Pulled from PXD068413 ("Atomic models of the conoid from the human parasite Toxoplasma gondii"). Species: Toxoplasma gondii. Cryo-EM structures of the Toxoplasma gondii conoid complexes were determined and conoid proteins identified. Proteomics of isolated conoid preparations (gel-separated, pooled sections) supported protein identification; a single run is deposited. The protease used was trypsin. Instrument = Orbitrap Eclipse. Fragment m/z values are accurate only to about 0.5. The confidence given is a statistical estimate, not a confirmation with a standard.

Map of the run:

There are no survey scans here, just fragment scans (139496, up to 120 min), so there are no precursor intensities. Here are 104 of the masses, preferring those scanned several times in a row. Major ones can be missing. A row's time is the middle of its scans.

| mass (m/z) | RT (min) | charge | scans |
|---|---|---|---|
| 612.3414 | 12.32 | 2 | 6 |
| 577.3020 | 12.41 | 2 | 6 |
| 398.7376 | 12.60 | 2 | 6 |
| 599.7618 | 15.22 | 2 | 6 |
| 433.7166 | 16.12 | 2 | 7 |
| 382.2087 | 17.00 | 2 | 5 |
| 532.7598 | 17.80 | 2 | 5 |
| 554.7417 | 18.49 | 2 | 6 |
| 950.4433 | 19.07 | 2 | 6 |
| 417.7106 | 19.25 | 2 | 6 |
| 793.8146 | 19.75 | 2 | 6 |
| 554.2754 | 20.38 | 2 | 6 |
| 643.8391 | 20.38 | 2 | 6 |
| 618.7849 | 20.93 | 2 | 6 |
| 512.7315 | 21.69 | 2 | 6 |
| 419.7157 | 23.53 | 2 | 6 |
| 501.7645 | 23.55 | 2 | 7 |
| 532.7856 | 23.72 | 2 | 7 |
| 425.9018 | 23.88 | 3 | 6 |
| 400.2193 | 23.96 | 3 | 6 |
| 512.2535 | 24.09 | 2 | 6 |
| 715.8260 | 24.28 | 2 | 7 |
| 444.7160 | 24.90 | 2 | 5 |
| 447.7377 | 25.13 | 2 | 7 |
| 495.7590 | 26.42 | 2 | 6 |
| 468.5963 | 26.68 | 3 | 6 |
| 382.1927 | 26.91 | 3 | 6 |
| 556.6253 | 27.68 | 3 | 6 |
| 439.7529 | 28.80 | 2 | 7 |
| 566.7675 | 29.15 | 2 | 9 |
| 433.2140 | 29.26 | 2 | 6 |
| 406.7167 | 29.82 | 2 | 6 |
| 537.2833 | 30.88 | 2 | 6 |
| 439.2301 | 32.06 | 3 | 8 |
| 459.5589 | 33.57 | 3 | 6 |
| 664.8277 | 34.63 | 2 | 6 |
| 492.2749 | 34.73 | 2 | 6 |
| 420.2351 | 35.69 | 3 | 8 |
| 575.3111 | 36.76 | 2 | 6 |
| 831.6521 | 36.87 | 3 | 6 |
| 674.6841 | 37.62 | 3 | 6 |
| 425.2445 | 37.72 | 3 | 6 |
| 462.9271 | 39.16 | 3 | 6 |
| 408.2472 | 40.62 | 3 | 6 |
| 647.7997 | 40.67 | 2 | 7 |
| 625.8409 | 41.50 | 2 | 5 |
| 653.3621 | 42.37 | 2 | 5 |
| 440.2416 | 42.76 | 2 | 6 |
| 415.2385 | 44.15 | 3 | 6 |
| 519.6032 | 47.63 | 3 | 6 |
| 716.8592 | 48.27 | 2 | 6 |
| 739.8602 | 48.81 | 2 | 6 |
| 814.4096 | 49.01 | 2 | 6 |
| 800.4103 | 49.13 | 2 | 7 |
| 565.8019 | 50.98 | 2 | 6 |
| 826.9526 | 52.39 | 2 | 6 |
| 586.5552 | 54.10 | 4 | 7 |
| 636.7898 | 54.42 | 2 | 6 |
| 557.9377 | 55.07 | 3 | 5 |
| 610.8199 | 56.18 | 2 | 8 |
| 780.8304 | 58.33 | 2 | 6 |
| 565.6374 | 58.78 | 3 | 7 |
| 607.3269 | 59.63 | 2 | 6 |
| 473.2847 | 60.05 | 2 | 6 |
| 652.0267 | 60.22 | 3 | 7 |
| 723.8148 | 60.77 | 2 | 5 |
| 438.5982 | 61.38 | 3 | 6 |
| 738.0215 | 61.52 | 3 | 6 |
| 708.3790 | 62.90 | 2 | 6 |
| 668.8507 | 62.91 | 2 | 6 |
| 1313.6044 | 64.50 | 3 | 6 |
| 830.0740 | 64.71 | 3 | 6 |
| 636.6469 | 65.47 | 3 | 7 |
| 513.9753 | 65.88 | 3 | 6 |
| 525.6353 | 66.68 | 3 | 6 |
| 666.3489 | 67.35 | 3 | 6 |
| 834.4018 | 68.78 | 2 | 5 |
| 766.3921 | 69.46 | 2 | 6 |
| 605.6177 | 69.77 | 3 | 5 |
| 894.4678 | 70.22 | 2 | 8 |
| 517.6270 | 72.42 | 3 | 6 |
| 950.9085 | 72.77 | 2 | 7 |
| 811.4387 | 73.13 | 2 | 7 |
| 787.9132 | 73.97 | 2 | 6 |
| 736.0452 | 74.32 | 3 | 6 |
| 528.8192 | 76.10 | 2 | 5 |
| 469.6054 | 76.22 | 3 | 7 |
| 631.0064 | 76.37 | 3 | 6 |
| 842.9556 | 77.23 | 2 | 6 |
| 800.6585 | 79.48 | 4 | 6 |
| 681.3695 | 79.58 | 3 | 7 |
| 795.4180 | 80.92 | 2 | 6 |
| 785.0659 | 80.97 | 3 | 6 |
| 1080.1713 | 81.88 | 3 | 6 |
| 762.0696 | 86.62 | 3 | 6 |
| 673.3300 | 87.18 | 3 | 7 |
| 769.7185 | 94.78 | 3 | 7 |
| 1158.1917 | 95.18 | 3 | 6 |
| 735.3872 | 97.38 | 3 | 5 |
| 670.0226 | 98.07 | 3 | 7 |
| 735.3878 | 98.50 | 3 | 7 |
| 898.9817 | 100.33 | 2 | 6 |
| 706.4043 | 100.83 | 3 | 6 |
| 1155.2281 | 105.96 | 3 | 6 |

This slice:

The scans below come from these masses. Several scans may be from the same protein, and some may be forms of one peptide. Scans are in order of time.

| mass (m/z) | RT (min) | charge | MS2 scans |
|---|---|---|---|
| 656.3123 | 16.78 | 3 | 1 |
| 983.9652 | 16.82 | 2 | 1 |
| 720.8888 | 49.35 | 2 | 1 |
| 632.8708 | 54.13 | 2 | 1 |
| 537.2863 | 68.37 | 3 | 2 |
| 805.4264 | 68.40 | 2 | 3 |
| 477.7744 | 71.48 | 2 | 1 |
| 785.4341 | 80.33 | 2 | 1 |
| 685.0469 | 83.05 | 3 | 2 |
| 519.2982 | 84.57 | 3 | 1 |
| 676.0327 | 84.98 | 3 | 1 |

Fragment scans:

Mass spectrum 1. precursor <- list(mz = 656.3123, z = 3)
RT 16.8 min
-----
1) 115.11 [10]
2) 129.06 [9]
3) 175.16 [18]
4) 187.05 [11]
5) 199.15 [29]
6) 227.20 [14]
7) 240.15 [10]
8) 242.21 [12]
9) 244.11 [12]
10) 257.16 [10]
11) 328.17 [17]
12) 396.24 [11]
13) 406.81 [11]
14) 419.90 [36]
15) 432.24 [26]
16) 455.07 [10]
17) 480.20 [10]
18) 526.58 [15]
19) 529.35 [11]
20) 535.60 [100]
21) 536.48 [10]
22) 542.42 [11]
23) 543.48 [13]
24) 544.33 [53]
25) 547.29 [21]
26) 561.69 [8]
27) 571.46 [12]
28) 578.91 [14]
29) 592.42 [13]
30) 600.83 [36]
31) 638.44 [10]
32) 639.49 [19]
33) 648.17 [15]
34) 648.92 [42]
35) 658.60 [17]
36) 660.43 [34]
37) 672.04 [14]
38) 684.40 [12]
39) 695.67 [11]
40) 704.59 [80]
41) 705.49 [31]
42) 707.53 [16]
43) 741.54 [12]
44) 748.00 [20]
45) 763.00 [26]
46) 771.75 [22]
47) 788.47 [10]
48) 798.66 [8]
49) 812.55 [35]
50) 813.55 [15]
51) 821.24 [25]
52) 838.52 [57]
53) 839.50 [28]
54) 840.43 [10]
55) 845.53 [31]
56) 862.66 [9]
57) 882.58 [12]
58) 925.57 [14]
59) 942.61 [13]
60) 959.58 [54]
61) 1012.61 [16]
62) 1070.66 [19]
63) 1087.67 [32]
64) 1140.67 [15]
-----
What it could be:
1. GGEGATSPGIQSSPGPSSTHR	99%
From: Transmembrane protein (TGME49_260020, S8GCC6)
Peak assignments: 115.11 b2 | 175.16 y1 | 244.11 b3 | 396.24 y3-NH3 | 419.90 y8(2+) | 684.40 y6 | 704.59 y14(2+) | 741.54 y7 | 748.00 y15(2+) | 798.66 y16(2+) | 838.52 y8 | 839.50 y8 M+1 | 862.66 y18(2+) | 925.57 y9 | 1012.61 y10 | 1140.67 y11

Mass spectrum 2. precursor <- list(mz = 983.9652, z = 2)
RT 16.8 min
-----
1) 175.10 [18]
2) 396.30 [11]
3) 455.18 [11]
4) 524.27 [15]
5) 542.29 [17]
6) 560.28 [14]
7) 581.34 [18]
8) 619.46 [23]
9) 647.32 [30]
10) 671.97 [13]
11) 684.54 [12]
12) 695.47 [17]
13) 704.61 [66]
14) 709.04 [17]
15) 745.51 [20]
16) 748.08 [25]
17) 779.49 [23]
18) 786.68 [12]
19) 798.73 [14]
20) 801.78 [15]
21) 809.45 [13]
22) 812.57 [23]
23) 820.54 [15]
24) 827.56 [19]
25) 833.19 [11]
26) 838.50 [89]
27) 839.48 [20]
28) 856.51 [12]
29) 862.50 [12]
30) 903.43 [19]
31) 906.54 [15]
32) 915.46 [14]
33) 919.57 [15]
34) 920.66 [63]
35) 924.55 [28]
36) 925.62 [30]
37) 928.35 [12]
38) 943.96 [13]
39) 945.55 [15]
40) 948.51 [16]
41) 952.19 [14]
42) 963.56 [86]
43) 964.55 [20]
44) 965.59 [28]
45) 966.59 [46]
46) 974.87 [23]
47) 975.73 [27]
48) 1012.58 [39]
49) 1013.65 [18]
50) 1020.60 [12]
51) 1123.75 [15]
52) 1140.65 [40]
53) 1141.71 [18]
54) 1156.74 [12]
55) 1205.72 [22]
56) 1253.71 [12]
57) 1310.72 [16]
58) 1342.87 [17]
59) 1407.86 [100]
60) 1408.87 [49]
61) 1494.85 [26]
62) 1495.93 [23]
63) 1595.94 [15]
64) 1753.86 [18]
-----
Same neutral mass as scan 1, in a different charge state and at about the same time. Shared peaks include that scan's y8, y9, y10, y11, y14(2+), y15(2+), y16(2+) and y18(2+).
What it could be:
1. GGEGATSPGIQSSPGPSSTHR	99%
From: Transmembrane protein (TGME49_260020, S8GCC6)
Peak assignments: 175.10 y1 | 396.30 y3-NH3 | 542.29 b7-H2O | 560.28 b7 | 684.54 y6 | 695.47 y14-H2O(2+) | 704.61 y14(2+) | 748.08 y15(2+) | 798.73 y16(2+) | 809.45 b10-H2O | 820.54 y8-H2O | 827.56 b10 | 838.50 y8 | 839.48 y8 M+1 | 862.50 y18(2+) | 925.62 y9 | 974.87 precursor-H2O(2+) | 1012.58 y10 | 1013.65 y10 M+1 | 1140.65 y11 | 1141.71 y11 M+1 | 1253.71 y12 | 1310.72 y13 | 1407.86 y14 | 1408.87 y14 M+1 | 1494.85 y15 | 1495.93 y15 M+1 | 1595.94 y16

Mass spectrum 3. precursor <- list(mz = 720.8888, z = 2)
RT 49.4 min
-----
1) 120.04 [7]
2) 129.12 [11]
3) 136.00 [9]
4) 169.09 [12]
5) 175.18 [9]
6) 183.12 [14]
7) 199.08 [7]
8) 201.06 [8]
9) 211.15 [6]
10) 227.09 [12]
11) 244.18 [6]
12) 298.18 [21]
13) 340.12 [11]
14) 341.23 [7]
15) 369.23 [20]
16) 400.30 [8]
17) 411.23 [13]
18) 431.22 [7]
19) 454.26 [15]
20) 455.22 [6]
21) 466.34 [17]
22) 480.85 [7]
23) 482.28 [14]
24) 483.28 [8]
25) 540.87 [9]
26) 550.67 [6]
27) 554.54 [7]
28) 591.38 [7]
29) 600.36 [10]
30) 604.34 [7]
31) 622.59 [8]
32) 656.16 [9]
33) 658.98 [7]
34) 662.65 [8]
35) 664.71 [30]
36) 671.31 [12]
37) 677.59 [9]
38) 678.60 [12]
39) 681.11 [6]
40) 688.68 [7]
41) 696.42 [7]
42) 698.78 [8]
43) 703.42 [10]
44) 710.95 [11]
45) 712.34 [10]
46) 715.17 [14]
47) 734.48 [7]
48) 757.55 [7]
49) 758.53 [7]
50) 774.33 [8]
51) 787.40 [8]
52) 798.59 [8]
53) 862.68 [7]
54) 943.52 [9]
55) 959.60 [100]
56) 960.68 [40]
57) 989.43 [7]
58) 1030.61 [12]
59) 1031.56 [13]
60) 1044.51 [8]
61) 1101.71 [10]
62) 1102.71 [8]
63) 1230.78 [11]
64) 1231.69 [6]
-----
What it could be:
1. LPEAAPLSAETVSR	99%
From: Transmembrane protein (TGME49_296950, S8GU57)
Peak assignments: 175.18 y1 | 183.12 a2 | 211.15 b2 | 244.18 y2-H2O | 340.12 b3 | 411.23 b4 | 454.26 a5 | 482.28 b5 | 591.38 y5 | 664.71 y13(2+) | 959.60 y9 | 960.68 y9 M+1 | 1030.61 y10 | 1101.71 y11 | 1102.71 y11 M+1 | 1230.78 y12 | 1231.69 y12 M+1

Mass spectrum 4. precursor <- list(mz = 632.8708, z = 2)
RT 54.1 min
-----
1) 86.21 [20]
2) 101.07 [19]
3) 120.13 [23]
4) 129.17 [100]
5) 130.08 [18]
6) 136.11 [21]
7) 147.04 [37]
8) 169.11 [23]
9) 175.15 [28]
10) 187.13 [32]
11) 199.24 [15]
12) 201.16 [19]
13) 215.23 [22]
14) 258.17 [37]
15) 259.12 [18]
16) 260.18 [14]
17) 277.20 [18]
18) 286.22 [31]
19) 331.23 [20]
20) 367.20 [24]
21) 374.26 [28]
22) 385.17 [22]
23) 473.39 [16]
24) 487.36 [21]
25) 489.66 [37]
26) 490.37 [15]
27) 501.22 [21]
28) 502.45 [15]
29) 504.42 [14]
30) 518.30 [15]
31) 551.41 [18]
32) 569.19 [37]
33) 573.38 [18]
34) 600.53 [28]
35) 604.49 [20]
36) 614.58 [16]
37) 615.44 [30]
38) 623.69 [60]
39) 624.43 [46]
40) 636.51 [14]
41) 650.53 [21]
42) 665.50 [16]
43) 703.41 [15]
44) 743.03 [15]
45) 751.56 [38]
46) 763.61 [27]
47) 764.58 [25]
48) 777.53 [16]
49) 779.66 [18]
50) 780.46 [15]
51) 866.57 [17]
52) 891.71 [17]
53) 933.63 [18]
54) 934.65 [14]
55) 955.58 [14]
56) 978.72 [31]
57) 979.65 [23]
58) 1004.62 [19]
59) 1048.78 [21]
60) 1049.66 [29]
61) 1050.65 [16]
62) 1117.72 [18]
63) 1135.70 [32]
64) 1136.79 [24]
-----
What it could be: no peptide assigned

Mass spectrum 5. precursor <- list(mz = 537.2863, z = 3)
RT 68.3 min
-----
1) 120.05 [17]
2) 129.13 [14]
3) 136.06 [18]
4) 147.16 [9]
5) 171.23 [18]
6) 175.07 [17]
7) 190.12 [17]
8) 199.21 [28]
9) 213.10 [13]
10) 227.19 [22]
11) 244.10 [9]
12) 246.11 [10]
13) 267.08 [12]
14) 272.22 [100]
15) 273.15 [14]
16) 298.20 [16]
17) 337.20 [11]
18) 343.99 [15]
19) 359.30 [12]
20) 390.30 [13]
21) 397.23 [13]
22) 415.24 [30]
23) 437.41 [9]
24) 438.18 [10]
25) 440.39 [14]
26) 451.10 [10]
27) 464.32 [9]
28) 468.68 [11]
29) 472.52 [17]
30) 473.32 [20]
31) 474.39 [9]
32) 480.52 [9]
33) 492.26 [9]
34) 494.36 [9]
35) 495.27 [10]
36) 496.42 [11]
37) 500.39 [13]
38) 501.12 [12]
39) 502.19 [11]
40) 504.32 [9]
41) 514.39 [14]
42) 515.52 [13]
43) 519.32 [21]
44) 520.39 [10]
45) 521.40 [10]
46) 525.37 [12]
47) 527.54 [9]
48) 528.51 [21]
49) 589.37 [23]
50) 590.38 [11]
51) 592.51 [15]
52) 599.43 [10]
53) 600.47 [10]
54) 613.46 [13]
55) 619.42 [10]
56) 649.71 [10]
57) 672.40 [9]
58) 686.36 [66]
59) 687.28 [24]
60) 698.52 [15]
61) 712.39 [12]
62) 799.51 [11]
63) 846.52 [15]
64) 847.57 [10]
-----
What it could be:
1. VVVVDGELLPDSDPR	99%
From: Transmembrane protein (TGME49_260020, S8GCC6)
Peak assignments: 171.23 a2 | 175.07 y1 | 199.21 b2 | 272.22 y2 | 298.20 b3 | 397.23 b4 | 494.36 b5-H2O | 589.37 y5 | 590.38 y5 M+1 | 686.36 y6 | 687.28 y6 M+1 | 698.52 b7 | 799.51 y7

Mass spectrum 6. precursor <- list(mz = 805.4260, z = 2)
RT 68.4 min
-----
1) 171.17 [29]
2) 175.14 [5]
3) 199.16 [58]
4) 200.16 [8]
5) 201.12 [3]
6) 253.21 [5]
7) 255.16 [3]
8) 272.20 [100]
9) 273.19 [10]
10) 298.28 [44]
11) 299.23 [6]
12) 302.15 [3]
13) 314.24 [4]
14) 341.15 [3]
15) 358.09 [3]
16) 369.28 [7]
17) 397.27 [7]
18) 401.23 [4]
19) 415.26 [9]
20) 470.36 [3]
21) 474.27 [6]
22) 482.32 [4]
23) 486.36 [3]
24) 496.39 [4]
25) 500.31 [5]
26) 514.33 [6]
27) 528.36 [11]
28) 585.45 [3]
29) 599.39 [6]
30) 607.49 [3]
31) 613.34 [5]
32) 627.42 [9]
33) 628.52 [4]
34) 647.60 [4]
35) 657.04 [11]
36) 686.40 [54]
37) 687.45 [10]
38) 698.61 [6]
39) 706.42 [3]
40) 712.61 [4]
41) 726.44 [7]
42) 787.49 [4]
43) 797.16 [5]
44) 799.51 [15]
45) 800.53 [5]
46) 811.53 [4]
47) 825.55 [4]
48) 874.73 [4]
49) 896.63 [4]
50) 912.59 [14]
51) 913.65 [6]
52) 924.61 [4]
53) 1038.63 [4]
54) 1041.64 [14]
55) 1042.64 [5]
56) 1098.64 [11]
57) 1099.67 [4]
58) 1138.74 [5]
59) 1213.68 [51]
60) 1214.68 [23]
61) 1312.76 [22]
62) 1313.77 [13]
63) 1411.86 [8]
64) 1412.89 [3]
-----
Same neutral mass as scan 5, in a different charge state and at about the same time. The peaks in common include scan 5's b2, b3, b4, b7, y1, y2, y6 and y7.
What it could be:
1. VVVVDGELLPDSDPR	99%
From: Transmembrane protein (TGME49_260020, S8GCC6)
Peak assignments: 171.17 a2 | 175.14 y1 | 199.16 b2 | 255.16 y2-NH3 | 272.20 y2 | 298.28 b3 | 397.27 b4 | 474.27 y4 | 607.49 y11(2+) | 657.04 y12(2+) | 686.40 y6 | 687.45 y6 M+1 | 698.61 b7 | 706.42 y13(2+) | 799.51 y7 | 800.53 y7 M+1 | 811.53 b8 | 896.63 a9 | 912.59 y8 | 913.65 y8 M+1 | 924.61 b9 | 1041.64 y9 | 1042.64 y9 M+1 | 1098.64 y10 | 1099.67 y10 M+1 | 1213.68 y11 | 1214.68 y11 M+1 | 1312.76 y12 | 1313.77 y12 M+1 | 1411.86 y13 | 1412.89 y13 M+1

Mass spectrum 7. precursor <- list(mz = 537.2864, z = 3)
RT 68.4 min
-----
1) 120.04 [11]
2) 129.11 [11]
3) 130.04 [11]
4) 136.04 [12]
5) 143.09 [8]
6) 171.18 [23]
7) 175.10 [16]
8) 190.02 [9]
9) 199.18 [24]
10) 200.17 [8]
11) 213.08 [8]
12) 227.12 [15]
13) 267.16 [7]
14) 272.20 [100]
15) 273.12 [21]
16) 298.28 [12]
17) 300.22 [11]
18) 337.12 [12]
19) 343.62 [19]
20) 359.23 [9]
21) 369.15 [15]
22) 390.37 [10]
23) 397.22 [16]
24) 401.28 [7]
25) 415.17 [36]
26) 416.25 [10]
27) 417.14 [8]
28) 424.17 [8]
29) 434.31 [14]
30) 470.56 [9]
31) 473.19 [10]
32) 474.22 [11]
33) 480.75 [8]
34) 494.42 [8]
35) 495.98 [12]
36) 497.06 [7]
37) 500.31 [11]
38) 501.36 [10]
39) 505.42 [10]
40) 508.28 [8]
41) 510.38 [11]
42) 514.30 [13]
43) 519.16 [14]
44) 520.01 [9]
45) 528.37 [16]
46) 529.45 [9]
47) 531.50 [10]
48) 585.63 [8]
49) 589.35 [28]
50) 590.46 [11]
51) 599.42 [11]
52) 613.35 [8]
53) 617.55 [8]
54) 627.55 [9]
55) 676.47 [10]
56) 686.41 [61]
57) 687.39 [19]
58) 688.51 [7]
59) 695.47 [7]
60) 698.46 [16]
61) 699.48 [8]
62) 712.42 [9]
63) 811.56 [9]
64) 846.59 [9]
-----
The same neutral mass as scan 6, at another charge and at about the same time. Recurring here: that scan's b2, b3, b7, b8, y1, y2, y4 and y6.
What it could be:
1. VVVVDGELLPDSDPR	99%
From: Transmembrane protein (TGME49_260020, S8GCC6)
Peak assignments: 171.18 a2 | 175.10 y1 | 199.18 b2 | 272.20 y2 | 298.28 b3 | 474.22 y4 | 494.42 b5-H2O | 531.50 precursor-H2O(3+) | 589.35 y5 | 590.46 y5 M+1 | 686.41 y6 | 687.39 y6 M+1 | 698.46 b7 | 699.48 b7 M+1 | 811.56 b8

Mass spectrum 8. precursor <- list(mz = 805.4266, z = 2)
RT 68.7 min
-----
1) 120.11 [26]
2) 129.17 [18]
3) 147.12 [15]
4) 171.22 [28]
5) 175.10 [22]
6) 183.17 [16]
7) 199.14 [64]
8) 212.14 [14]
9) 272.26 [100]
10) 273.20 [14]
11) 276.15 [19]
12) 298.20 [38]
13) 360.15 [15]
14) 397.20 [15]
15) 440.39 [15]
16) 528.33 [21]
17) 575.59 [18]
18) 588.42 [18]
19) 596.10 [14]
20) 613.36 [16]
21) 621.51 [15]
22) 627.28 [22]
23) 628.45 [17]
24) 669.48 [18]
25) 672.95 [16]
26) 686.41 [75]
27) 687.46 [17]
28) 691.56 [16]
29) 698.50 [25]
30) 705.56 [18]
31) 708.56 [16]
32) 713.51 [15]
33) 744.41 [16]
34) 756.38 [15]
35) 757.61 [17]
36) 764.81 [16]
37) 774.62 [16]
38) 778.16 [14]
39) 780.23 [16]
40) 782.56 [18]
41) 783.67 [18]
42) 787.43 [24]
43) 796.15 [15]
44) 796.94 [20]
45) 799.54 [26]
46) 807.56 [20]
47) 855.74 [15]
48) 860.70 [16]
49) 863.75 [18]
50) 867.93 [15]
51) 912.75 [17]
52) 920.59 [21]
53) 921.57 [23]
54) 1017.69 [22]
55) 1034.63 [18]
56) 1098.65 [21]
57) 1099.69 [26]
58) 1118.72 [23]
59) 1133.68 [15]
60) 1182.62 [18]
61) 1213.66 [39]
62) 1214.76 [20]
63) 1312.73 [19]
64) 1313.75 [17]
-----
The same precursor as scan 6 and at about the same time. Recurring here: that scan's b7, y1, y2, y6, y7, y10, y11 and y12.
What it could be:
1. VVVVDGELLPDSDPR	99%
From: Transmembrane protein (TGME49_260020, S8GCC6)
Peak assignments: 171.22 a2 | 175.10 y1 | 199.14 b2 | 272.26 y2 | 298.20 b3 | 686.41 y6 | 687.46 y6 M+1 | 698.50 b7 | 799.54 y7 | 1098.65 y10 | 1118.72 b11-H2O | 1213.66 y11 | 1214.76 y11 M+1 | 1312.73 y12 | 1313.75 y12 M+1

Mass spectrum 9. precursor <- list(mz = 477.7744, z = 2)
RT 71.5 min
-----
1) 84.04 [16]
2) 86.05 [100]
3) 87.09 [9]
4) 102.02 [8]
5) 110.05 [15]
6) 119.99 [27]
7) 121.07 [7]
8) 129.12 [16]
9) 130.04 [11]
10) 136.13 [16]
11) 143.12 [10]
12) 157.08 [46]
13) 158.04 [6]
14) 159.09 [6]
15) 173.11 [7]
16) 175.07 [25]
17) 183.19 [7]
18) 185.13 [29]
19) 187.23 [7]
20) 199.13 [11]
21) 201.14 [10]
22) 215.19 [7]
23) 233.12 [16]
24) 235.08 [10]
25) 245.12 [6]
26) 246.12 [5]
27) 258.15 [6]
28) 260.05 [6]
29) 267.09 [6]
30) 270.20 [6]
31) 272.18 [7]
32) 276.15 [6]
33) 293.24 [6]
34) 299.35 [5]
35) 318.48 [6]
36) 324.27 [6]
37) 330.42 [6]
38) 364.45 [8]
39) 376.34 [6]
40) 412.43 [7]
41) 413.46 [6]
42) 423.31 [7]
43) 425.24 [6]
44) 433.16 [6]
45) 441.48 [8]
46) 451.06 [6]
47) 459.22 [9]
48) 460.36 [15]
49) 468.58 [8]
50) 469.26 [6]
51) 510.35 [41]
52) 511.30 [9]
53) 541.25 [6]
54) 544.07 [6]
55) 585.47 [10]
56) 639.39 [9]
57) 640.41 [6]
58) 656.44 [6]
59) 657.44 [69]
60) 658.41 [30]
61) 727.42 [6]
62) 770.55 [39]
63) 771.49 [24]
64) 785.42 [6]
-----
What it could be:
1. ALIFSFTR	99%
From: Aminopeptidase N, putative (TGME49_224350, S8G5K8)
Peak assignments: 86.05 imm. L/I | 119.99 imm. F | 157.08 a2 or y1-H2O | 175.07 y1 | 185.13 b2 | 258.15 y2-H2O | 270.20 a3 | 276.15 y2 | 423.31 y3 | 510.35 y4 | 511.30 y4 M+1 | 639.39 y5-H2O | 657.44 y5 | 658.41 y5 M+1 | 770.55 y6 | 771.49 y6 M+1

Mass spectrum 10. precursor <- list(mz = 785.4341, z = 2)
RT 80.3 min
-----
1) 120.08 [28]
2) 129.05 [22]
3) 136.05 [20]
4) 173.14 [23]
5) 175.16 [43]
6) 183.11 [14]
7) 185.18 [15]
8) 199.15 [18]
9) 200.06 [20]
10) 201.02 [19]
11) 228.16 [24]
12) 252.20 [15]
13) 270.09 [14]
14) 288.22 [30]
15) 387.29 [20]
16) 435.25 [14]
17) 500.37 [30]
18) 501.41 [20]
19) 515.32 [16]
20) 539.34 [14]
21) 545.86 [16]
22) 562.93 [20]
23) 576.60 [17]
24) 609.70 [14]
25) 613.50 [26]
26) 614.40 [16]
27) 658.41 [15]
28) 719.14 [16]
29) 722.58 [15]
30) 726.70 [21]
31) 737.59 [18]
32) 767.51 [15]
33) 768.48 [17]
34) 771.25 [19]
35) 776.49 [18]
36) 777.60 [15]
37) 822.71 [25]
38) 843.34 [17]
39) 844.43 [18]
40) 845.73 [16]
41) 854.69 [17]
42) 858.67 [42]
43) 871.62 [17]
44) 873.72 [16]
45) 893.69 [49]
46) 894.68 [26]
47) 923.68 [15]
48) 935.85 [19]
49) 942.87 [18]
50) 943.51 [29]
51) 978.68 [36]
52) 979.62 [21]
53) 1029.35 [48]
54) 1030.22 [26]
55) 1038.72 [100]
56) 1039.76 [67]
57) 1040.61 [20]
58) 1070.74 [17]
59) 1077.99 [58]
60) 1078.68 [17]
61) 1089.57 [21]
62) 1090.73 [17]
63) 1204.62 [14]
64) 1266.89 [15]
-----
What it could be:
1. SSENNPSQLLLVLR	99%
From: Transmembrane protein (TGME49_296950, S8GU57)
Peak assignments: 175.16 y1 or b2 | 288.22 y2 | 387.29 y3 | 500.37 y4 | 613.50 y5 | 726.70 y6 | 776.49 precursor-H2O(2+) | 844.43 b8 | 854.69 y7 | 923.68 y8-H2O | 1038.72 y9 | 1039.76 y9 M+1 | 1266.89 y11

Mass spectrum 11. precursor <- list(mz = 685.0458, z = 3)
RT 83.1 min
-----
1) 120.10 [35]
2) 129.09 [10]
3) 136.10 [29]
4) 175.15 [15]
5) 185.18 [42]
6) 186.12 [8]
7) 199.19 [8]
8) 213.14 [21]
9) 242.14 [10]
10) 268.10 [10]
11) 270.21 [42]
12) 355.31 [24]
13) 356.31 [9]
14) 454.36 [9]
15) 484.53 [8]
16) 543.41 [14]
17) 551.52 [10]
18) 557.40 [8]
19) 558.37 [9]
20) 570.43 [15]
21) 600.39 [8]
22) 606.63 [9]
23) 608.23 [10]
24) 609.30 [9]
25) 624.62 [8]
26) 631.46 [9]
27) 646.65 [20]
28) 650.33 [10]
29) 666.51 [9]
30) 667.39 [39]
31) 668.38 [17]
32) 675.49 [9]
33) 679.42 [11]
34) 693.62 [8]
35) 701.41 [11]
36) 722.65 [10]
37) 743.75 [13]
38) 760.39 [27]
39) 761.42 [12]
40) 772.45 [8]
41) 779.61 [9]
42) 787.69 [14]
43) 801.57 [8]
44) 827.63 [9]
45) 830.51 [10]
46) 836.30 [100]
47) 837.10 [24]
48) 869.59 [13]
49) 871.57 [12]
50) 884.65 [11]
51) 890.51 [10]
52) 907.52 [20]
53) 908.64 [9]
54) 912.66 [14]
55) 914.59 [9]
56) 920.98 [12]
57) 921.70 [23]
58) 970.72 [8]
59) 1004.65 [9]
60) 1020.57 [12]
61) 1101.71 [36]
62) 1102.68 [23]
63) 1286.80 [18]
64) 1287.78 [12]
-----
What it could be:
1. LVGLPSTVGQPSHLPFFTR	99%
From: Transmembrane protein (TGME49_296950, S8GU57)
Peak assignments: 120.10 imm. F | 175.15 y1 | 185.18 a2 | 213.14 b2 | 242.14 a3 | 270.21 b3 | 355.31 a4 | 551.52 y9(2+) | 570.43 y4 | 650.33 y5-NH3 or b7-H2O | 667.39 y5 | 679.42 precursor-H2O(3+) | 693.62 y12(2+) | 787.69 y14(2+) | 836.30 y15(2+) | 920.98 y17(2+) | 970.72 y18(2+) | 1004.65 y8 | 1101.71 y9 | 1102.68 y9 M+1 | 1286.80 y11 | 1287.78 y11 M+1

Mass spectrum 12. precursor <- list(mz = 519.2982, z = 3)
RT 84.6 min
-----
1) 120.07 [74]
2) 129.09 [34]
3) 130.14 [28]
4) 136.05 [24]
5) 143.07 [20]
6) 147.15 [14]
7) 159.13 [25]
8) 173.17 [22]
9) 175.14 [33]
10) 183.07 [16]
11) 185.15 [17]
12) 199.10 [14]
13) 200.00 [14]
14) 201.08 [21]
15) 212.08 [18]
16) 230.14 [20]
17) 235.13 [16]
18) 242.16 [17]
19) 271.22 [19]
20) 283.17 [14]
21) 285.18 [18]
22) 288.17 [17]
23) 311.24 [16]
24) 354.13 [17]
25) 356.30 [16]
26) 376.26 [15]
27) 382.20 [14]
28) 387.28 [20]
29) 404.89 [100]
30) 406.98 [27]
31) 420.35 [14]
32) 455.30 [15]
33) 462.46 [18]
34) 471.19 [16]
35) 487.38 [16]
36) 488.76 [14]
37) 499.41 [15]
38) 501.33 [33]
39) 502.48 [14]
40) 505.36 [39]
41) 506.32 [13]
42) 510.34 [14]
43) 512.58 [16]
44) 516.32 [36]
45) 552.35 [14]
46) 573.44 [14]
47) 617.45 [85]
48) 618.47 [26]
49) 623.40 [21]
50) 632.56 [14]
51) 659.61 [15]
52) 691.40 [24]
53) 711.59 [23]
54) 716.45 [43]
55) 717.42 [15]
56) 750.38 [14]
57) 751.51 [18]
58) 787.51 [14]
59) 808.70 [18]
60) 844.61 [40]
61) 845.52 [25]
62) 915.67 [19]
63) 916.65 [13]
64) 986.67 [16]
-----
What it could be:
1. GATVAAVAAGAVTEVLR	99%
From: Transmembrane protein (TGME49_296950, S8GU57)
Peak assignments: 129.09 b2 | 175.14 y1 | 212.08 b3-H2O | 230.14 b3 | 271.22 y2-NH3 | 288.17 y2 | 311.24 b4-H2O | 376.26 b10-H2O(2+) | 382.20 b5-H2O | 387.28 y3 | 471.19 b6 | 516.32 y4 | 552.35 b7-H2O | 617.45 y5 | 618.47 y5 M+1 | 623.40 b8-H2O | 691.40 b16(2+) | 716.45 y6 | 717.42 y6 M+1 | 787.51 y7 | 844.61 y8 | 845.52 y8 M+1 | 915.67 y9 | 916.65 y9 M+1 | 986.67 y10

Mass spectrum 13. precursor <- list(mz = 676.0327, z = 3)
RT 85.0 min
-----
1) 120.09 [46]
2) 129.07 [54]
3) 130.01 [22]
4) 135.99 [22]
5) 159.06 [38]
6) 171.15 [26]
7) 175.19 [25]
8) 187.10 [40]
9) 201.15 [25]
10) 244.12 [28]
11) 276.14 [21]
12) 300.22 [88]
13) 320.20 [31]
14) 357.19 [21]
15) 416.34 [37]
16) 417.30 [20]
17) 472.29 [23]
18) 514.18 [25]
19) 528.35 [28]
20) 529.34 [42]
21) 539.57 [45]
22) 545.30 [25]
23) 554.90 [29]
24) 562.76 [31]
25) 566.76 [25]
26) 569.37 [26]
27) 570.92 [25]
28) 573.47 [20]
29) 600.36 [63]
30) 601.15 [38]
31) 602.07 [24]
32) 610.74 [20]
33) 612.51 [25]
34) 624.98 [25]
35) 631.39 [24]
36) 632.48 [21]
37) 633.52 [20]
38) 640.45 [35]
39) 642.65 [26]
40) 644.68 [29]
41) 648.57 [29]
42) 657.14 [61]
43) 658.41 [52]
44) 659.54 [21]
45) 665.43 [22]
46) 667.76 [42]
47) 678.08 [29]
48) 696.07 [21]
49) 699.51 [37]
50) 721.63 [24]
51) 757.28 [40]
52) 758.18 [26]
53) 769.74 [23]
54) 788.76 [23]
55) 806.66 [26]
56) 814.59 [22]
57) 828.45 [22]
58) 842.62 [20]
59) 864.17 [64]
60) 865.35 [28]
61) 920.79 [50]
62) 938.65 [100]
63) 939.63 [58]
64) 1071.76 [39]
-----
What it could be:
1. GEIDVAEKLNEEVALLQR	99%
From: Alternative splicing type 3 and, putative (TGME49_210980, A0A125YRL4)
Peak assignments: 159.06 a2 | 175.19 y1 | 187.10 b2 | 300.22 b3 | 416.34 y3 | 514.18 b5 | 529.34 y4 | 600.36 y5 | 657.14 y11(2+) | 699.51 y6 | 721.63 y12(2+) | 757.28 y13(2+) | 806.66 y14(2+) | 828.45 y7 | 842.62 b8 | 864.17 y15(2+) | 920.79 y16(2+) | 1071.76 y9

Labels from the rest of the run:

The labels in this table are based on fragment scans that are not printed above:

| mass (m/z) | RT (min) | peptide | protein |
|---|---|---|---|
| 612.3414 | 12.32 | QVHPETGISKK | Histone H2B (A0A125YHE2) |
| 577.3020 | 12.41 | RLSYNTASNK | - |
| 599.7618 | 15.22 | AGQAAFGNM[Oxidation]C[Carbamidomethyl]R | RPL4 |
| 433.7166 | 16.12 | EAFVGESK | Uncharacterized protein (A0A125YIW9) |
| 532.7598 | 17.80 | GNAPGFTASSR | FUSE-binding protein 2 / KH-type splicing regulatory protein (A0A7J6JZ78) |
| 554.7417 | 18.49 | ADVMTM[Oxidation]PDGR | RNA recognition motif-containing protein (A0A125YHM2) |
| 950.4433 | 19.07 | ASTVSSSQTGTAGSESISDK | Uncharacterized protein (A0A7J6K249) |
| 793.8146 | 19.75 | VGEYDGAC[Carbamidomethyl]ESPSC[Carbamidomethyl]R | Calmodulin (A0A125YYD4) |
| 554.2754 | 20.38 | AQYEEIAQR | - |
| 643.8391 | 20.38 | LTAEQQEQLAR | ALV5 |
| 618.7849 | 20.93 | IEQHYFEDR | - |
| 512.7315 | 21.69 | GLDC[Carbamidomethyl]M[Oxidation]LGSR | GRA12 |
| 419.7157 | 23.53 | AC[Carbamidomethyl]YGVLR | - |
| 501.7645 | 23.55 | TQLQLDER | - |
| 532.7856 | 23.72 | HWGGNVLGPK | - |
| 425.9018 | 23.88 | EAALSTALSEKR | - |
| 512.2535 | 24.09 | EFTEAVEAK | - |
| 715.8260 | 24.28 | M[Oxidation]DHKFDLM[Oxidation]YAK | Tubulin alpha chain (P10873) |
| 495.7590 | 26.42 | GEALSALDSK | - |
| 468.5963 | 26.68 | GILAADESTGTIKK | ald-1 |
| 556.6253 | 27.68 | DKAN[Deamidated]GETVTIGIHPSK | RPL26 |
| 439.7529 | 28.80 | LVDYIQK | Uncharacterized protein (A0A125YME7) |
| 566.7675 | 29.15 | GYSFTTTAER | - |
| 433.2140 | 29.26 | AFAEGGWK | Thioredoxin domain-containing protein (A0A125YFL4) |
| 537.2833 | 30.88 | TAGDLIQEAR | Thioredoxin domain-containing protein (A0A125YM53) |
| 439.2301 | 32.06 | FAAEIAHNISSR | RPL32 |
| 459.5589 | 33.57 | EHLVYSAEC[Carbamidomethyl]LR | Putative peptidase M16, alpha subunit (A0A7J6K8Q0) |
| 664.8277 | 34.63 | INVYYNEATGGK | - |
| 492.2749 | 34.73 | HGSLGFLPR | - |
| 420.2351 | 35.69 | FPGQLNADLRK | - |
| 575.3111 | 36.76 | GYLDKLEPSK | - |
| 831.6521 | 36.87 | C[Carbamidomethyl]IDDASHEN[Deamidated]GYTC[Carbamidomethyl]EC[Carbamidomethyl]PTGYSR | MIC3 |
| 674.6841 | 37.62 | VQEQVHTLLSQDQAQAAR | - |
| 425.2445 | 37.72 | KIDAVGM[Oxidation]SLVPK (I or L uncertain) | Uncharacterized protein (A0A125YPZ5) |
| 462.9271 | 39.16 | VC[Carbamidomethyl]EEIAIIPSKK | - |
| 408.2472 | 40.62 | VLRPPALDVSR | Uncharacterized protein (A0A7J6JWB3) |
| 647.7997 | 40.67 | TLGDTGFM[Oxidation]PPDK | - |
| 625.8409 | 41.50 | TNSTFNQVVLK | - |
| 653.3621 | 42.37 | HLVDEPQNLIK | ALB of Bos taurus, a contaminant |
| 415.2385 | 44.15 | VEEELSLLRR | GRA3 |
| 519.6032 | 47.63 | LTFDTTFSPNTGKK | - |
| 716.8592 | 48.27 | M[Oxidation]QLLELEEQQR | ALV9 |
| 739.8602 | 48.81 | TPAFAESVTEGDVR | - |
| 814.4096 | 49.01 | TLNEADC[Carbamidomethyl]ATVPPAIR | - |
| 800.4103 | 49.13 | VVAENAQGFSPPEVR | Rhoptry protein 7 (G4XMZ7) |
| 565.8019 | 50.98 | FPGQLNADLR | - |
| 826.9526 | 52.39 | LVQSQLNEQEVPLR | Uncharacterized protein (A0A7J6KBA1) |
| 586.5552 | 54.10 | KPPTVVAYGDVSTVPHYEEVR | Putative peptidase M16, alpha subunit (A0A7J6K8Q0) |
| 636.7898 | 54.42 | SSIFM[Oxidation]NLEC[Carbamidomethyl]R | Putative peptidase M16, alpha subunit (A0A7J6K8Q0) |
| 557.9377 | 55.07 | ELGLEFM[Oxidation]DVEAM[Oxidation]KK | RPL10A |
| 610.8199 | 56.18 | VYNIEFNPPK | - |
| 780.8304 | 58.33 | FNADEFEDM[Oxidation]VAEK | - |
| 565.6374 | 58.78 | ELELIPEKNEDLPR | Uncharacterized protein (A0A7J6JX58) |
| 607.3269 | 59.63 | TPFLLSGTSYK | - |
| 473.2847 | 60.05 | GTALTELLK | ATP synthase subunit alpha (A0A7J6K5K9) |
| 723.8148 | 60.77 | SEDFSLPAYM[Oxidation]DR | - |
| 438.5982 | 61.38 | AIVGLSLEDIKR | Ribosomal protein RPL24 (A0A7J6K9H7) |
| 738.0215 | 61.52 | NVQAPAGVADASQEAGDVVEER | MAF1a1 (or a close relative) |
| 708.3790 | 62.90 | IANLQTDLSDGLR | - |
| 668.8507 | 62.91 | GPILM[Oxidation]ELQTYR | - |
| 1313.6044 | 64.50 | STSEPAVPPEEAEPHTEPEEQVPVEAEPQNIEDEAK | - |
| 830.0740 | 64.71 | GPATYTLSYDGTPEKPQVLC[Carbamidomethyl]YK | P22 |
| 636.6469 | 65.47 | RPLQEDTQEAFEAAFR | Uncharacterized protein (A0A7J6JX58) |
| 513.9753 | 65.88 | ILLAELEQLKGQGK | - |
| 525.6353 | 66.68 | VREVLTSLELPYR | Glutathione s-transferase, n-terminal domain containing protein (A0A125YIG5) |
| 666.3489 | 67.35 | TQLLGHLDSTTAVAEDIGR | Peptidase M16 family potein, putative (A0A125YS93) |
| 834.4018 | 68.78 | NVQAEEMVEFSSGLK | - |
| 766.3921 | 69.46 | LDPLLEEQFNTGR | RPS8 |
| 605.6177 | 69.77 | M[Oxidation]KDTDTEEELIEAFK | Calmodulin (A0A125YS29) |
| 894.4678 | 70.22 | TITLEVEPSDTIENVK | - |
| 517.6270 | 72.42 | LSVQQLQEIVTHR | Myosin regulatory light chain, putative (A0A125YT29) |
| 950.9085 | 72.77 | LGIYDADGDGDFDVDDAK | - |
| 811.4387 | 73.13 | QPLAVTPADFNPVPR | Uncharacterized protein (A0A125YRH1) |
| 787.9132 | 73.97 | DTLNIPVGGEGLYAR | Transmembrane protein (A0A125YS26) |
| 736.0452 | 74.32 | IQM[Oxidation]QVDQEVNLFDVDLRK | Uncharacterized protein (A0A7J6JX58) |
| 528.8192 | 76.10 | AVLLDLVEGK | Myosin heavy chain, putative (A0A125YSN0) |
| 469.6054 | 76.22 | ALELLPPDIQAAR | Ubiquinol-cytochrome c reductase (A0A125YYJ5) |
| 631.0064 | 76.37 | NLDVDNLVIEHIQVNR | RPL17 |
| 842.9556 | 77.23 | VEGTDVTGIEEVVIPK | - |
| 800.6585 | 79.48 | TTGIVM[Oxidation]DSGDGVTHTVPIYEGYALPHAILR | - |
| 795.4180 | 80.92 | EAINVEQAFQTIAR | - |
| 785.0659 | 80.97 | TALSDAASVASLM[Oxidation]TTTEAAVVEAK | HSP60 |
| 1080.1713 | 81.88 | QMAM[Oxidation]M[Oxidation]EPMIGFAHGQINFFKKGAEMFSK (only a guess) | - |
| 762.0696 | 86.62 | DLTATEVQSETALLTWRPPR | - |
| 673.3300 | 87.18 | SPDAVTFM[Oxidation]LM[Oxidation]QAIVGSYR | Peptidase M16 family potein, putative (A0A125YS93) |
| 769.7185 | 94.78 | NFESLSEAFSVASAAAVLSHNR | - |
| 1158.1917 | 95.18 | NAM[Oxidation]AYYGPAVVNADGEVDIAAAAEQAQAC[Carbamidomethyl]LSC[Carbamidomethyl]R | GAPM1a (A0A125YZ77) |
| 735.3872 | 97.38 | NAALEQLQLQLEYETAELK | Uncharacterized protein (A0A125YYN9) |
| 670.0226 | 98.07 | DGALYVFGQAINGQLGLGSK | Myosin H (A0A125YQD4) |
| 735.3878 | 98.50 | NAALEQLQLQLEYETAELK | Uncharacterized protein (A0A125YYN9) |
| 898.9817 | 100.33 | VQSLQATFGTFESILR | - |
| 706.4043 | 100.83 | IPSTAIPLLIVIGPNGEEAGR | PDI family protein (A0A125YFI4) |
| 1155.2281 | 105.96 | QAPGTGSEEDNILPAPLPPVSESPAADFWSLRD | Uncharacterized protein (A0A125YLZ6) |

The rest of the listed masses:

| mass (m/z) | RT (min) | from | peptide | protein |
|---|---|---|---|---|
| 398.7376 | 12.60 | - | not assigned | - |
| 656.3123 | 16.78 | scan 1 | GGEGATSPGIQSSPGPSSTHR | Transmembrane protein (S8GCC6) |
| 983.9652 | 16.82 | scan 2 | GGEGATSPGIQSSPGPSSTHR | Transmembrane protein (S8GCC6) |
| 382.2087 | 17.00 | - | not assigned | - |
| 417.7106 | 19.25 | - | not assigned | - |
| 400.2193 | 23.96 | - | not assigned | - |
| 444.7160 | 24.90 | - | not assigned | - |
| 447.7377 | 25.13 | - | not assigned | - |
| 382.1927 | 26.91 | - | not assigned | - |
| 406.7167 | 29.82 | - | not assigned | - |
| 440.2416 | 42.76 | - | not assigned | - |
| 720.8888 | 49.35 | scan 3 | LPEAAPLSAETVSR | Transmembrane protein (S8GU57) |
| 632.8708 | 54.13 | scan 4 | not assigned | - |
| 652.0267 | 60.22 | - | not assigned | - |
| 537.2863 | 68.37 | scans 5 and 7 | VVVVDGELLPDSDPR | Transmembrane protein (S8GCC6) |
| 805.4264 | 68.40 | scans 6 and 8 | VVVVDGELLPDSDPR | Transmembrane protein (S8GCC6) |
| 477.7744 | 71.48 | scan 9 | ALIFSFTR | Aminopeptidase N, putative (S8G5K8) |
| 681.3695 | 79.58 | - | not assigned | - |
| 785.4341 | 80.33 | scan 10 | SSENNPSQLLLVLR | Transmembrane protein (S8GU57) |
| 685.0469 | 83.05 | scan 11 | LVGLPSTVGQPSHLPFFTR | Transmembrane protein (S8GU57) |
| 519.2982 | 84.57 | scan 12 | GATVAAVAAGAVTEVLR | Transmembrane protein (S8GU57) |
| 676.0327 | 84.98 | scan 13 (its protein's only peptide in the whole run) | GEIDVAEKLNEEVALLQR | Alternative splicing type 3 and, putative (A0A125YRL4) (rests on one peptide) |

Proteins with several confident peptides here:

- Scans 1, 2, 5, 6, 7 and 8: 2 peptides of Transmembrane protein (TGME49_260020, S8GCC6). These scans cover residues 2-16 and 135-155 of its 186 residues.
- Scans 3, 10, 11 and 12: 4 peptides of Transmembrane protein (TGME49_296950, S8GU57). These scans cover residues 198-211, 524-540, 871-884 and 1175-1193 of its 1481 residues.